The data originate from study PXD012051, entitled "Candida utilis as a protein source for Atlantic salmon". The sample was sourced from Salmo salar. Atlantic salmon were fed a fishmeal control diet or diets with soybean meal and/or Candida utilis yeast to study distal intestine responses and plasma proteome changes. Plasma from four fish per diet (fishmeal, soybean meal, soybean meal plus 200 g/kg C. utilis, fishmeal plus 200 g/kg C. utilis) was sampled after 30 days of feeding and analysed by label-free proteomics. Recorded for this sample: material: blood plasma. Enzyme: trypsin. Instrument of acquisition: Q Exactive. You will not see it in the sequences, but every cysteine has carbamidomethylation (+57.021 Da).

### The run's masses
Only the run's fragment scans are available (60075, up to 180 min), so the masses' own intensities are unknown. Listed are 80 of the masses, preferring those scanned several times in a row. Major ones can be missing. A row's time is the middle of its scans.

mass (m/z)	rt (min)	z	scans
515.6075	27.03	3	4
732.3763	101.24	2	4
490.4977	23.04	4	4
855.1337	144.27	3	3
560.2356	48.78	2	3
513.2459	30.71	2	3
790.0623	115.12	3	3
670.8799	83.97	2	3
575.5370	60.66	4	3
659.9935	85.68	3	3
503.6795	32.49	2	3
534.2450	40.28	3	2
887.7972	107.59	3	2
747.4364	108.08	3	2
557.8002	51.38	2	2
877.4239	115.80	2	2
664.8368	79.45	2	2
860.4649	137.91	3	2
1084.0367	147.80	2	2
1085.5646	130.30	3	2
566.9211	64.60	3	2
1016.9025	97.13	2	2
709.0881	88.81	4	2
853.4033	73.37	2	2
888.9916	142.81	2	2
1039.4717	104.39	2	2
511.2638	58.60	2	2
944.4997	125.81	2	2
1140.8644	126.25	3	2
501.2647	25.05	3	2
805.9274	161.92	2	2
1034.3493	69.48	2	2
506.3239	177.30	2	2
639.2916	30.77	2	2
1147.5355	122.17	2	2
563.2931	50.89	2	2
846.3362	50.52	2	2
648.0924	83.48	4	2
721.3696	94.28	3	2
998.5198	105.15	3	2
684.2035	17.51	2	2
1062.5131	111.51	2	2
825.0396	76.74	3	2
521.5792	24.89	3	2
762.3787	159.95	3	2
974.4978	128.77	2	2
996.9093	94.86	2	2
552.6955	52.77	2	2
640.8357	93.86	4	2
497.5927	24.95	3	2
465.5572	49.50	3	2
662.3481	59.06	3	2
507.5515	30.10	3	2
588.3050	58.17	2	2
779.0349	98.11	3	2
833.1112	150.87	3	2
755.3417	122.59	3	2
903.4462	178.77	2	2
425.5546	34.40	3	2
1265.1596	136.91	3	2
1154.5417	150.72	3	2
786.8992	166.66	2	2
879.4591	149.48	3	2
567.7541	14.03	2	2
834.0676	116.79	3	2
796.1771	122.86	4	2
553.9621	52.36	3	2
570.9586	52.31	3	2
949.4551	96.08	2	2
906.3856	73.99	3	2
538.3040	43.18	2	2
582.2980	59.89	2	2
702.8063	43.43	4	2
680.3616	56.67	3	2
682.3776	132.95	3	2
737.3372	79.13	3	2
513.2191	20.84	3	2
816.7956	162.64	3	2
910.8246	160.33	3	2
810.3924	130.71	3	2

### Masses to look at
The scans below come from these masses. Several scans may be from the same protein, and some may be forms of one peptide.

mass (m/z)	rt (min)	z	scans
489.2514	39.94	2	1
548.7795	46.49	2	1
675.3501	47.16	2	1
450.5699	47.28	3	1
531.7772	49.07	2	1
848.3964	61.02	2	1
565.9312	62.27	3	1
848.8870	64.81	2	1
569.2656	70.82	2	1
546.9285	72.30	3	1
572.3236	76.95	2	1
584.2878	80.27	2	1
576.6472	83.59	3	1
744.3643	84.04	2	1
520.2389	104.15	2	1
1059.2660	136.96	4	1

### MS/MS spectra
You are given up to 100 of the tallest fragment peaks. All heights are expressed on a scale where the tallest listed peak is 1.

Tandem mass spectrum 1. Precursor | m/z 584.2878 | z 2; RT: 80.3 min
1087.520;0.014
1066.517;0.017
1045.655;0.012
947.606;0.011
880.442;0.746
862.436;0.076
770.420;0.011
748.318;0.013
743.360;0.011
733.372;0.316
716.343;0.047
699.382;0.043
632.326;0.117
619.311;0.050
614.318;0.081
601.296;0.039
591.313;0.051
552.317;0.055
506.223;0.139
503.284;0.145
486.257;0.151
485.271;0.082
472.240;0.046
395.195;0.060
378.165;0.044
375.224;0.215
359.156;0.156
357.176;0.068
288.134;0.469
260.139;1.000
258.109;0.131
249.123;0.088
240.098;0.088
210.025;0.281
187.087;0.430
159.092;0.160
Marked peaks:
| m/z | ion |
|---|---|
| 375.22 | y3 |
| 503.28 | y4 |
| 632.33 | y5 |
| 733.37 | y6 |
| 880.44 | y7 |
| 1066.52 | y8 |
| 288.13 | b2 |
| 485.27 | y4-H2O |
| 486.26 | y4-NH3 |
| 614.32 | y5-H2O |
| 716.34 | y6-NH3 |
| 862.44 | y7-H2O |
| 260.14 | a2 |
| 240.10 | internal-EQ-H2O |
| 249.12 | internal-FT |
| 258.11 | internal-EQ |
| 357.18 | internal-QLD |
| 359.16 | internal-TEQ |
| 378.17 | internal-FTE |
| 472.24 | internal-TEQL |
| 506.22 | internal-FTEQ |
| 159.09 | immonium W |
What it could be:
  TWFTEQLDK - high
From: Apolipoprotein C-I (apoc1, A0A1S3N6L4)

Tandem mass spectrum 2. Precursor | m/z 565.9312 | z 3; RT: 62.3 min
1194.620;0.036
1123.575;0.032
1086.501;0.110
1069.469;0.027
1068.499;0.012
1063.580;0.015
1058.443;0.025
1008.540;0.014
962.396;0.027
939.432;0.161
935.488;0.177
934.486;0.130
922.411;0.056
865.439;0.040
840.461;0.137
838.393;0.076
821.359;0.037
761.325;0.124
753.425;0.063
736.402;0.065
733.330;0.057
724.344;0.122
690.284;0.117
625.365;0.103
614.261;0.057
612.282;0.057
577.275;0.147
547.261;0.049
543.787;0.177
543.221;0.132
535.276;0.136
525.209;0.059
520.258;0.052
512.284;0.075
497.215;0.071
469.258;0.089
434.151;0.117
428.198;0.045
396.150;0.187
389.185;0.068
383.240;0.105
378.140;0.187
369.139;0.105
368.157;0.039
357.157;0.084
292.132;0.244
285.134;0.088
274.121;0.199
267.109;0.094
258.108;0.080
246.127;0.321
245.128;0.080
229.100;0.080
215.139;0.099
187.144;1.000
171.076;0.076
Marked peaks:
| m/z | ion |
|---|---|
| 520.26 | y4 |
| 577.28 | y5 |
| 724.34 | y6 |
| 838.39 | y7 |
| 939.43 | y8 |
| 1086.50 | y9 |
| 612.28 | y10++ |
| 215.14 | b2 |
| 389.19 | y3-NH3 |
| 821.36 | y7-NH3 |
| 922.41 | y8-NH3 |
| 1068.50 | y9-H2O |
| 1069.47 | y9-NH3 |
| 187.14 | a2 |
| 378.14 | internal-EEH-H2O |
| 396.15 | internal-EEH |
| 543.22 | internal-EEHF |
What it could be:
  TIEEHFTNFGNQMK - high
From: Apolipoprotein C-I (apoc1, A0A1S3N6L4)

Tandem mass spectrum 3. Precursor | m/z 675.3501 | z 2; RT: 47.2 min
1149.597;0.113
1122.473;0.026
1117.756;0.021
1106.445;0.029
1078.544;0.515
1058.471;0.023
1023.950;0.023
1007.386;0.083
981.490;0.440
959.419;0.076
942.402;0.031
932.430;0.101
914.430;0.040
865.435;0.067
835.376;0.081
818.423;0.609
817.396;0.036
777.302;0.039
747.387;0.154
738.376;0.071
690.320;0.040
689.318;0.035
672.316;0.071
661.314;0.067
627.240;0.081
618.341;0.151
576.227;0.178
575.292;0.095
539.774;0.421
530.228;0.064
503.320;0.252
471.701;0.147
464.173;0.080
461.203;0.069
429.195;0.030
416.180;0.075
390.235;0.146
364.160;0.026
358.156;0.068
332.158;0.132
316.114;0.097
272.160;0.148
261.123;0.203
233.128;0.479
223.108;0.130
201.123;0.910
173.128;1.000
Marked peaks:
| m/z | ion |
|---|---|
| 390.24 | y3 |
| 503.32 | y4 |
| 618.34 | y5 |
| 747.39 | y6 |
| 818.42 | y7 |
| 981.49 | y8 |
| 1078.54 | y9 |
| 539.77 | y9++ |
| 575.29 | y10++ |
| 201.12 | b2 |
| 272.16 | b3 |
| 173.13 | a2 |
| 233.13 | internal-PY-CO |
| 261.12 | internal-PY |
| 316.11 | internal-AED |
| 332.16 | internal-APY |
| 429.20 | internal-AEDL |
| 461.20 | internal-PYAE |
| 576.23 | internal-PYAED |
| 689.32 | internal-PYAEDL |
What it could be:
  SLAPYAEDLKDK - high
From: Apolipoprotein A-IV (APOA4, B5X8U6)

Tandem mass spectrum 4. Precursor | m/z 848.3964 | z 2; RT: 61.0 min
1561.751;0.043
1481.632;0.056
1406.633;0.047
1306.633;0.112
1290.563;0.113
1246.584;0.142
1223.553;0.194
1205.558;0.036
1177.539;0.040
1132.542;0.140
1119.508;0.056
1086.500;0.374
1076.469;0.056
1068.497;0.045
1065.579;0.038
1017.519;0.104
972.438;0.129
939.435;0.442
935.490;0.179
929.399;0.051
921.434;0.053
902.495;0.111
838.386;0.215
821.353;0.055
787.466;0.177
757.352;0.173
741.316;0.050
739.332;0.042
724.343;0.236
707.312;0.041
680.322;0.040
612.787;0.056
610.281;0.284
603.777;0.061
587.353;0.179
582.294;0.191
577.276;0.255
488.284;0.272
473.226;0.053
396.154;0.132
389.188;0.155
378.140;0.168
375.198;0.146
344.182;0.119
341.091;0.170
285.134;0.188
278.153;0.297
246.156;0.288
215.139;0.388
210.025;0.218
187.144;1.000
The same neutral mass as scan 2, in a different charge state. Recurring here: that scan's b2, y5, y6, y7, y8 and y9.
Marked peaks:
| m/z | ion |
|---|---|
| 278.15 | y2 |
| 577.28 | y5 |
| 724.34 | y6 |
| 838.39 | y7 |
| 939.44 | y8 |
| 1086.50 | y9 |
| 1223.55 | y10 |
| 1481.63 | y12 |
| 741.32 | y12++ |
| 215.14 | b2 |
| 344.18 | b3 |
| 473.23 | b4 |
| 610.28 | b5 |
| 757.35 | b6 |
| 972.44 | b8 |
| 1119.51 | b9 |
| 1290.56 | b11 |
| 389.19 | y3-NH3 |
| 707.31 | y6-NH3 |
| 821.35 | y7-NH3 |
| 921.43 | y8-H2O |
| 1068.50 | y9-H2O |
| 1205.56 | y10-H2O |
| 603.78 | y10-NH3++ |
| 739.33 | b6-H2O |
| 187.14 | a2 |
| 285.13 | internal-HF |
| 378.14 | internal-EEH-H2O |
| 396.15 | internal-EEH |
What it could be:
  TIEEHFTNFGNQMK - high
From: Apolipoprotein C-I (apoc1, A0A1S3N6L4)

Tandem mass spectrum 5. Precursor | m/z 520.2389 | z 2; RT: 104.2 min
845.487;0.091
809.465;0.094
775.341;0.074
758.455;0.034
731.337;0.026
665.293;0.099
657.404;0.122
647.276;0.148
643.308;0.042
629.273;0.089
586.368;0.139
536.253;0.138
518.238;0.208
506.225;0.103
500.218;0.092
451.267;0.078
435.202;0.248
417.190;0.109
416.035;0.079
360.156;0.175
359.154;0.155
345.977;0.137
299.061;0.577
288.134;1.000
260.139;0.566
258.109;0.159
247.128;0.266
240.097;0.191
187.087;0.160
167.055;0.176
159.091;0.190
Marked peaks:
| m/z | ion |
|---|---|
| 247.13 | y2 |
| 288.13 | b2 |
| 435.20 | b3 |
| 536.25 | b4 |
| 665.29 | b5 |
| 417.19 | b3-H2O |
| 518.24 | b4-H2O |
| 647.28 | b5-H2O |
| 775.34 | b6-H2O |
| 260.14 | a2 |
| 240.10 | internal-EQ-H2O |
| 258.11 | internal-EQ |
| 359.15 | internal-TEQ |
| 506.23 | internal-FTEQ |
| 159.09 | immonium W |
What it could be:
  TWFTEQLD - high
From: Apolipoprotein C-I (apoc1, A0A1S3N6L4)

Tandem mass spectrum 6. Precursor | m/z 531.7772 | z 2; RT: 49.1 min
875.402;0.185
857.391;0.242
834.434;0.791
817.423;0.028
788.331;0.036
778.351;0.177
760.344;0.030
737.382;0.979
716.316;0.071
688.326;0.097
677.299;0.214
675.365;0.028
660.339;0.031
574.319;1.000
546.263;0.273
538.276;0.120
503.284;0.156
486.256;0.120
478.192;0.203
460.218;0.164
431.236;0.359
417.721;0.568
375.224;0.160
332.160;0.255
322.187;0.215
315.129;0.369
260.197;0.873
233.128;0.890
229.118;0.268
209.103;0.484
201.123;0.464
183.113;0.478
Marked peaks:
| m/z | ion |
|---|---|
| 260.20 | y2 |
| 375.22 | y3 |
| 503.28 | y4 |
| 574.32 | y5 |
| 737.38 | y6 |
| 834.43 | y7 |
| 417.72 | y7++ |
| 229.12 | b2 |
| 688.33 | b6 |
| 486.26 | y4-NH3 |
| 201.12 | a2 |
| 660.34 | a6 |
| 315.13 | internal-AQD |
| 332.16 | internal-PYA |
| 460.22 | internal-PYAQ |
| 478.19 | internal-YAQD |
What it could be:
  LDPYAQDLK - high
From: Apolipoprotein A-IV (APOA4, B5X8U6)
Likely also present: AHISFCPTMDQQR (3+), giving b2 209.10, b3 322.19, y3 431.24, y4 546.26, y5 677.30, b6 716.32, y6 778.35, y7 875.40

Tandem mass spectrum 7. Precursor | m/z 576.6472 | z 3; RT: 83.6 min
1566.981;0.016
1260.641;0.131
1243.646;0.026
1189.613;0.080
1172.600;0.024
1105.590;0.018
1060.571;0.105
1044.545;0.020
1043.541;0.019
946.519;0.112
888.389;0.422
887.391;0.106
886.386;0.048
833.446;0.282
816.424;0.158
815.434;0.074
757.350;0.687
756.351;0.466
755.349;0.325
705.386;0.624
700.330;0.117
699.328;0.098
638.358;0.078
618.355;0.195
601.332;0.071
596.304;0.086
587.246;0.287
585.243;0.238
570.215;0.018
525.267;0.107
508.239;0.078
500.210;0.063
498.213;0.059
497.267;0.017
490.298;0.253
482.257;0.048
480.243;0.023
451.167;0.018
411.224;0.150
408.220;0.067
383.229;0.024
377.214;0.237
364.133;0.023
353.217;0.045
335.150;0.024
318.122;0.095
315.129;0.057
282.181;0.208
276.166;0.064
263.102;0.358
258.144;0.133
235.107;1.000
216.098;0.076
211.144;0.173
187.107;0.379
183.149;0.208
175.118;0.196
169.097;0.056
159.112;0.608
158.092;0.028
Marked peaks:
| m/z | ion |
|---|---|
| 175.12 | y1 |
| 276.17 | y2 |
| 377.21 | y3 |
| 490.30 | y4 |
| 618.36 | y5 |
| 705.39 | y6 |
| 833.45 | y7 |
| 1060.57 | y9 |
| 1189.61 | y10 |
| 1260.64 | y11 |
| 187.11 | b2 |
| 258.14 | b3 |
| 158.09 | y1-NH3 |
| 601.33 | y5-NH3 |
| 815.43 | y7-H2O |
| 816.42 | y7-NH3 |
| 408.22 | y7-H2O++ |
| 1043.54 | y9-NH3 |
| 169.10 | b2-H2O |
| 159.11 | a2 |
| 282.18 | internal-APL |
| 315.13 | internal-AEN |
| 353.22 | internal-APLA |
| 411.22 | internal-PLAE |
| 525.27 | internal-PLAEN |
| 1044.55 | y9-NH3 13C |
What it could be:
  SVAPLAENLQSQLTTR - high
From: Apolipoprotein A-IV (APOA4, B5X8U6)

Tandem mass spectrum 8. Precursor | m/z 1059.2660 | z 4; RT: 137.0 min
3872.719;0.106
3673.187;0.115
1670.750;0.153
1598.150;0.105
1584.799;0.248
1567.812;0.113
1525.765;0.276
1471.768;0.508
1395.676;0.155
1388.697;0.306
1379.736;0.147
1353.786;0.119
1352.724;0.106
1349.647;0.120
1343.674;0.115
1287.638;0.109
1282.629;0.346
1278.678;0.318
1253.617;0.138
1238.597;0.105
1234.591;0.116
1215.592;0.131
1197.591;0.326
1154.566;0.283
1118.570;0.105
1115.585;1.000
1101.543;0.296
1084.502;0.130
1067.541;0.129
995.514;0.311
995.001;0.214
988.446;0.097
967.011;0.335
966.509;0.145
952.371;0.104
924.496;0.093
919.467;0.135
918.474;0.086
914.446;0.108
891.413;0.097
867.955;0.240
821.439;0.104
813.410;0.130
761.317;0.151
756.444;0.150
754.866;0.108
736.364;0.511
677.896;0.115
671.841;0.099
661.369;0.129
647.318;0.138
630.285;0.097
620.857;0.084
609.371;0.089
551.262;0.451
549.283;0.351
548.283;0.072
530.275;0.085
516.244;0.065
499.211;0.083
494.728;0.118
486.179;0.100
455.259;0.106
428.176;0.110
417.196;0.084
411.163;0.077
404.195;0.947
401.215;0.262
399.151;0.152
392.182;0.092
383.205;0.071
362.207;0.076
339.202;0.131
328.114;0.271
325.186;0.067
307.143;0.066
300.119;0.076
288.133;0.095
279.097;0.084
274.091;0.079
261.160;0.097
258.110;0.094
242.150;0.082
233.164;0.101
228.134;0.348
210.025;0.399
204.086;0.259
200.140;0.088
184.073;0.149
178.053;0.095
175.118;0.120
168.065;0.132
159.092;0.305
Marked peaks:
| m/z | ion |
|---|---|
| 175.12 | y1 |
| 549.28 | y4 |
| 919.47 | y7 |
| 1115.59 | y9 |
| 1287.64 | y11 |
| 1388.70 | y12 |
| 1525.77 | y13 |
| 1234.59 | y21++ |
| 261.16 | b2 |
| 362.21 | b3 |
| 548.28 | b4 |
| 661.37 | b5 |
| 1101.54 | b9 |
| 754.87 | y13-NH3++ |
| 530.28 | b4-H2O |
| 756.44 | b6-H2O |
| 233.16 | a2 |
| 328.11 | internal-PDD |
| 383.21 | internal-TWL-H2O |
| 399.15 | internal-PDDA |
| 401.22 | internal-TWL |
| 411.16 | internal-HTGD |
| 159.09 | immonium W |
What it could be:
  LFTWLLPDDASFQTQTSLYEYSVHTGDPVLQETCLR with an M+3 precursor - medium
  LFTWLLPDDASFQTQ(+0.98)TSLYEYSVHTGDPVLQETCLR with an M+2 precursor - very low
The extra dalton could be deamidation or an isotope peak.
From: Galectin-3-binding protein A (LOC106613533, A0A1S3T456)

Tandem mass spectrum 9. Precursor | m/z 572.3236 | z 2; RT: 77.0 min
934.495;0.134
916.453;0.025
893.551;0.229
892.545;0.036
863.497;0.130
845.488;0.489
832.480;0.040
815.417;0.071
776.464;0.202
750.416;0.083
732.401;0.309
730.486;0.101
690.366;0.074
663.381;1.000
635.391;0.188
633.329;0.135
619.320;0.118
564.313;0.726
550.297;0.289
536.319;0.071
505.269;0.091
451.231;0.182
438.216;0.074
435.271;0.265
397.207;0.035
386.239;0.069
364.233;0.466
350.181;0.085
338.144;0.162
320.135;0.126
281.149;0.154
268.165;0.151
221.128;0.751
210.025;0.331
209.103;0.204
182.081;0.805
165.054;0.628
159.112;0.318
Marked peaks:
| m/z | ion |
|---|---|
| 182.08 | y1 |
| 281.15 | y2 |
| 364.23 | b3 |
| 435.27 | b4 |
| 564.31 | b5 |
| 663.38 | b6 |
| 776.46 | b7 |
| 863.50 | b8 |
| 845.49 | b8-H2O |
| 536.32 | a5 |
| 209.10 | internal-HA |
| 320.14 | internal-HAE-H2O |
| 338.14 | internal-HAE |
| 451.23 | internal-LHAE |
What it could be:
  ILHAEVISVY - high
From: Beta-2-glycoprotein 1 (LOC106564885, A0A1S3L8Q0)

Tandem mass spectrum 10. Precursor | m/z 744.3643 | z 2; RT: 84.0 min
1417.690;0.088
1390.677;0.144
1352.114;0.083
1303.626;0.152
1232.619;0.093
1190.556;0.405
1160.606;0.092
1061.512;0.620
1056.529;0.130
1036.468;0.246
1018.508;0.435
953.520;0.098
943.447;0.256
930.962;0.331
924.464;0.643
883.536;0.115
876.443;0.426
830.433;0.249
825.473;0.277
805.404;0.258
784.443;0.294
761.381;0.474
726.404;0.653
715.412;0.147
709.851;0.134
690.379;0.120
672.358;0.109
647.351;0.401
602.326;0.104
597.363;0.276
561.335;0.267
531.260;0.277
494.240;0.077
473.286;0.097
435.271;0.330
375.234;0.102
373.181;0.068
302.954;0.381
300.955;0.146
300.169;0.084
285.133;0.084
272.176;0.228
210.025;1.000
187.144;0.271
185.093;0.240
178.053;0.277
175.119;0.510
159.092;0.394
Marked peaks:
| m/z | ion |
|---|---|
| 175.12 | y1 |
| 473.29 | y4 |
| 602.33 | y5 |
| 715.41 | y6 |
| 830.43 | y7 |
| 1018.51 | y9 |
| 1190.56 | y11 |
| 1303.63 | y12 |
| 1390.68 | y13 |
| 185.09 | b2 |
What it could be:
  PSLGDGMDLEGLQR - high
From: Beta-2-glycoprotein 1 (LOC106564885, A0A1S3L8Q0)

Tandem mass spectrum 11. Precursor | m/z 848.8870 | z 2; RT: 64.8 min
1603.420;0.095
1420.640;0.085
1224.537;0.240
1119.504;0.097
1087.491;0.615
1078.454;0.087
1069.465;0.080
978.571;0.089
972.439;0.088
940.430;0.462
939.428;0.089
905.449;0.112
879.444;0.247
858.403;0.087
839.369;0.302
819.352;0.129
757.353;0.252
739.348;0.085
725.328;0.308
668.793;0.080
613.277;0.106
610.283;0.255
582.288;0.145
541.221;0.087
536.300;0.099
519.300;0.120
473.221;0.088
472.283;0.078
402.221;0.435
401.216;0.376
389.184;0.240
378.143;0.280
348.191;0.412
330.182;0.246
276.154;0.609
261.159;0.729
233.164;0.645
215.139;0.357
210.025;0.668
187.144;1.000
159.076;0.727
Relative to scan 4, the neutral mass is about 0.98 Da heavier. The peaks in common include scan 4's b2, b4, b5, b6, b8 and b9. Shifted by that mass: scan 4's y6 to 725.33, y7 to 839.37, y8 to 940.43, y9 to 1087.49, y10 to 1224.54.
Marked peaks:
| m/z | ion |
|---|---|
| 725.33 | y6 |
| 839.37 | y7 |
| 940.43 | y8 |
| 1087.49 | y9 |
| 1224.54 | y10 |
| 215.14 | b2 |
| 473.22 | b4 |
| 610.28 | b5 |
| 757.35 | b6 |
| 858.40 | b7 |
| 972.44 | b8 |
| 1119.50 | b9 |
| 389.18 | y3-NH3 |
| 1069.47 | y9-H2O |
| 668.79 | y11-NH3++ |
| 739.35 | b6-H2O |
| 187.14 | a2 |
| 582.29 | a5 |
What it could be:
  TIEEHFTNFGN(+0.98)QMK - medium
  TIEEHFTNFGNQ(+0.98)MK - very low
Positional isomers that this scan does not fully resolve.
From: Apolipoprotein C-I (apoc1, A0A1S3N6L4)

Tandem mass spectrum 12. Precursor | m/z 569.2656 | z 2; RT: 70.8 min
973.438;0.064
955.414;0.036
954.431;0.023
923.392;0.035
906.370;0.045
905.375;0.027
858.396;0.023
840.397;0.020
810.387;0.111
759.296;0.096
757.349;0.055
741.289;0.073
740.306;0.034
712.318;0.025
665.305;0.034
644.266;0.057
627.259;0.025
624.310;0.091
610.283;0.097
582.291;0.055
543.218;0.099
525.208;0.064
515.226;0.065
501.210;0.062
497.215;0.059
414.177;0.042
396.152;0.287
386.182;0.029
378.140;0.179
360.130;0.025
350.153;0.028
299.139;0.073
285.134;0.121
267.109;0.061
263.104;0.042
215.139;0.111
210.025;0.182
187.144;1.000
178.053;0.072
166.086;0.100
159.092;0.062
Compared with scan 4, the neutral mass is about 558.26 Da lighter. Shared peaks include scan 4's b2, b5 and b6. Shifted by that mass: scan 4's y6 to 166.09 (y1 here), y10 to 665.31 (y5 here), y12 to 923.39 (y7 here).
Marked peaks:
| m/z | ion |
|---|---|
| 166.09 | y1 |
| 665.31 | y5 |
| 923.39 | y7 |
| 215.14 | b2 |
| 610.28 | b5 |
| 757.35 | b6 |
| 858.40 | b7 |
| 263.10 | y2-NH3 |
| 905.38 | y7-H2O |
| 906.37 | y7-NH3 |
| 840.40 | b7-H2O |
| 954.43 | b8-H2O |
| 955.41 | b8-NH3 |
| 187.14 | a2 |
| 582.29 | a5 |
| 267.11 | internal-EH |
| 285.13 | internal-HF |
| 378.14 | internal-EEH-H2O |
| 386.18 | internal-HFT |
| 396.15 | internal-EEH |
| 414.18 | internal-EHF |
| 515.23 | internal-EHFT |
| 543.22 | internal-EEHF |
What it could be:
  TIEEHFTNF - high
From: Apolipoprotein C-I (apoc1, A0A1S3N6L4)

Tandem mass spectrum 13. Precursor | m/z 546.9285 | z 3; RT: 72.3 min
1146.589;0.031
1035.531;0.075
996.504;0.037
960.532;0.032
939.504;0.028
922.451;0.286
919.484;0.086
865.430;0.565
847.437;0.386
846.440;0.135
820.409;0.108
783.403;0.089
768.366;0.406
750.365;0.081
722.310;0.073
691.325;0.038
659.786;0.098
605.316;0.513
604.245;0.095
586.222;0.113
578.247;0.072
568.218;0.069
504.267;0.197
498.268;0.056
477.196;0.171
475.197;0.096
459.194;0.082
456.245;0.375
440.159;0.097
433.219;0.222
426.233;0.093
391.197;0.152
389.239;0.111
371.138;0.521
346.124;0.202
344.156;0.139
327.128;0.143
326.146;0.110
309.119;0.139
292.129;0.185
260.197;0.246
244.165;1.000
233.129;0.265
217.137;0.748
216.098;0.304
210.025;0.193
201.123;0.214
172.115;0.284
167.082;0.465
Marked peaks:
| m/z | ion |
|---|---|
| 260.20 | y2 |
| 389.24 | y3 |
| 504.27 | y4 |
| 605.32 | y5 |
| 865.43 | y7 |
| 433.22 | y7++ |
| 922.45 | y8 |
| 1035.53 | y9 |
| 604.25 | b5 |
| 750.37 | y6-H2O |
| 371.14 | b3-H2O |
| 326.15 | internal-QSQ-H2O |
| 344.16 | internal-QSQ |
| 346.12 | internal-TDE |
| 475.20 | internal-MQSQ |
| 477.20 | internal-PYTD |
What it could be:
  EMQSQLGPYTDELK - high
From: Apolipoprotein A-IV (APOA4, B5X8U6)

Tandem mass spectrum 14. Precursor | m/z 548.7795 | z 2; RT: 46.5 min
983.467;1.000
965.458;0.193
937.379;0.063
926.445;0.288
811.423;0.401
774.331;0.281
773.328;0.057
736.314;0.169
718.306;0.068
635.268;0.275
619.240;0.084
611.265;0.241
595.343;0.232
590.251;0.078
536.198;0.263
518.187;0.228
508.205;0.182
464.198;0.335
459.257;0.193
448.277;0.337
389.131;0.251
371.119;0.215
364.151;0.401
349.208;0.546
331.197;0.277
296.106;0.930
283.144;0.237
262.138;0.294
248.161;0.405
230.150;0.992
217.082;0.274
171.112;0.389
Marked peaks:
| m/z | ion |
|---|---|
| 248.16 | y2 |
| 349.21 | y3 |
| 448.28 | y4 |
| 595.34 | y5 |
| 811.42 | y7 |
| 926.45 | y8 |
| 983.47 | y9 |
| 171.11 | b2 |
| 230.15 | y2-H2O |
| 331.20 | y3-H2O |
| 965.46 | y9-H2O |
| 217.08 | internal-SE |
| 364.15 | internal-SEF |
| 389.13 | internal-GDSE |
What it could be:
  IGDSEFVTKT - high
From: Apolipoprotein C-I (apoc1, A0A1S3N6L4)

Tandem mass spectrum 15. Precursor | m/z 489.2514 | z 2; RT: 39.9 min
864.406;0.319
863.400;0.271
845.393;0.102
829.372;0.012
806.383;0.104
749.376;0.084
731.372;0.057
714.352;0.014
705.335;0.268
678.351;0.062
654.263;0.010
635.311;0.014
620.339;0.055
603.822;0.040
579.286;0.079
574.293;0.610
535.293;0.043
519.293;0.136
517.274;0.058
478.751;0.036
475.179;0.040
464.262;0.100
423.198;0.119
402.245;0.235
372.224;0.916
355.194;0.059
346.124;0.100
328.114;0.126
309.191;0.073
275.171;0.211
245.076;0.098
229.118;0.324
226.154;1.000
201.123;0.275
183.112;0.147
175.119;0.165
Marked peaks:
| m/z | ion |
|---|---|
| 275.17 | y2 |
| 372.22 | y3 |
| 519.29 | y4 |
| 620.34 | y5 |
| 749.38 | y6 |
| 864.41 | y7 |
| 229.12 | b2 |
| 355.19 | y3-NH3 |
| 731.37 | y6-H2O |
| 201.12 | a2 |
| 328.11 | internal-DET-H2O |
| 346.12 | internal-DET |
What it could be:
  IDETFPKQ - high
From: Apolipoprotein C-I (apoc1, A0A1S3N6L4)

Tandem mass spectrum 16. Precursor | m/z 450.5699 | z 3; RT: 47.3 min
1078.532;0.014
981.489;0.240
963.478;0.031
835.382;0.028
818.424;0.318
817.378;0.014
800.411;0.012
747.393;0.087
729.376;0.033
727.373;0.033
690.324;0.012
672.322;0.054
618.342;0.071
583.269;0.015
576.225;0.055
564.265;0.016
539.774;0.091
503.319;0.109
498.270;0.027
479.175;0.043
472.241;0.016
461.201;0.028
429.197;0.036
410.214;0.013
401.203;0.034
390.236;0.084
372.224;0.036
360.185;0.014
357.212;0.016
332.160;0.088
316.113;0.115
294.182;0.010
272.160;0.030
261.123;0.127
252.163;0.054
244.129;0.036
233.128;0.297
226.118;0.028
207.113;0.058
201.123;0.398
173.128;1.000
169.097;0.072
Same neutral mass as scan 3, in a different charge state and at about the same time. Recurring here: scan 3's y3, y4, y5, y6, y7, y8, y9 and y9++.
Marked peaks:
| m/z | ion |
|---|---|
| 390.24 | y3 |
| 503.32 | y4 |
| 252.16 | y4++ |
| 618.34 | y5 |
| 747.39 | y6 |
| 818.42 | y7 |
| 981.49 | y8 |
| 1078.53 | y9 |
| 539.77 | y9++ |
| 360.19 | y9+++ |
| 201.12 | b2 |
| 272.16 | b3 |
| 244.13 | y2-H2O |
| 372.22 | y3-H2O |
| 729.38 | y6-H2O |
| 800.41 | y7-H2O |
| 401.20 | y7-NH3++ |
| 963.48 | y8-H2O |
| 173.13 | a2 |
| 169.10 | internal-AP |
| 233.13 | internal-PY-CO |
| 261.12 | internal-PY |
| 316.11 | internal-AED |
| 332.16 | internal-APY |
| 357.21 | internal-DLK |
| 429.20 | internal-AEDL |
| 461.20 | internal-PYAE |
| 472.24 | internal-DLKD |
| 479.18 | internal-YAED |
What it could be:
  SLAPYAEDLKDK - high
From: Apolipoprotein A-IV (APOA4, B5X8U6)

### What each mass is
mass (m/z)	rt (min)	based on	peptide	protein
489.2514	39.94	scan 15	IDETFPKQ	apoc1
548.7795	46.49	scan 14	IGDSEFVTKT	apoc1
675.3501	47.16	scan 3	SLAPYAEDLKDK	APOA4
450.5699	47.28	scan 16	SLAPYAEDLKDK	APOA4
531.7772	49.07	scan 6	LDPYAQDLK	APOA4
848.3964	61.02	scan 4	TIEEHFTNFGNQMK	apoc1
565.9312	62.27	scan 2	TIEEHFTNFGNQMK	apoc1
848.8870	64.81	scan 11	TIEEHFTNFGN(+0.98)QMK (site uncertain)	apoc1
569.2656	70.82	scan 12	TIEEHFTNF	apoc1
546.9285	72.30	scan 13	EMQSQLGPYTDELK	APOA4
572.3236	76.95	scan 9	ILHAEVISVY	Beta-2-glycoprotein 1 (A0A1S3L8Q0)
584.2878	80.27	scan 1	TWFTEQLDK	apoc1
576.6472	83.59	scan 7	SVAPLAENLQSQLTTR	APOA4
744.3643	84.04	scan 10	PSLGDGMDLEGLQR	Beta-2-glycoprotein 1 (A0A1S3L8Q0)
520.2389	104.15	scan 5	TWFTEQLD	apoc1
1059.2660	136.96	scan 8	LFTWLLPDDASFQTQTSLYEYSVHTGDPVLQETCLR with an M+3 precursor (uncertain)	Galectin-3-binding protein A (A0A1S3T456)

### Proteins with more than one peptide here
- Scans 1, 2, 4, 5, 11, 12, 14 and 15: 6 peptides of Apolipoprotein C-I (apoc1, A0A1S3N6L4). These scans cover residues 26-39, 56-65, 67-75 and 80-87 of its 87 residues.
- Scans 3, 6, 7, 13 and 16: 4 peptides of Apolipoprotein A-IV (APOA4, B5X8U6). These scans cover residues 173-186, 199-214 and 221-241 of its 255 residues.
- Scans 9 and 10: 2 peptides of Beta-2-glycoprotein 1 (LOC106564885, A0A1S3L8Q0). These scans cover residues 28-41 and 292-301 of its 347 residues.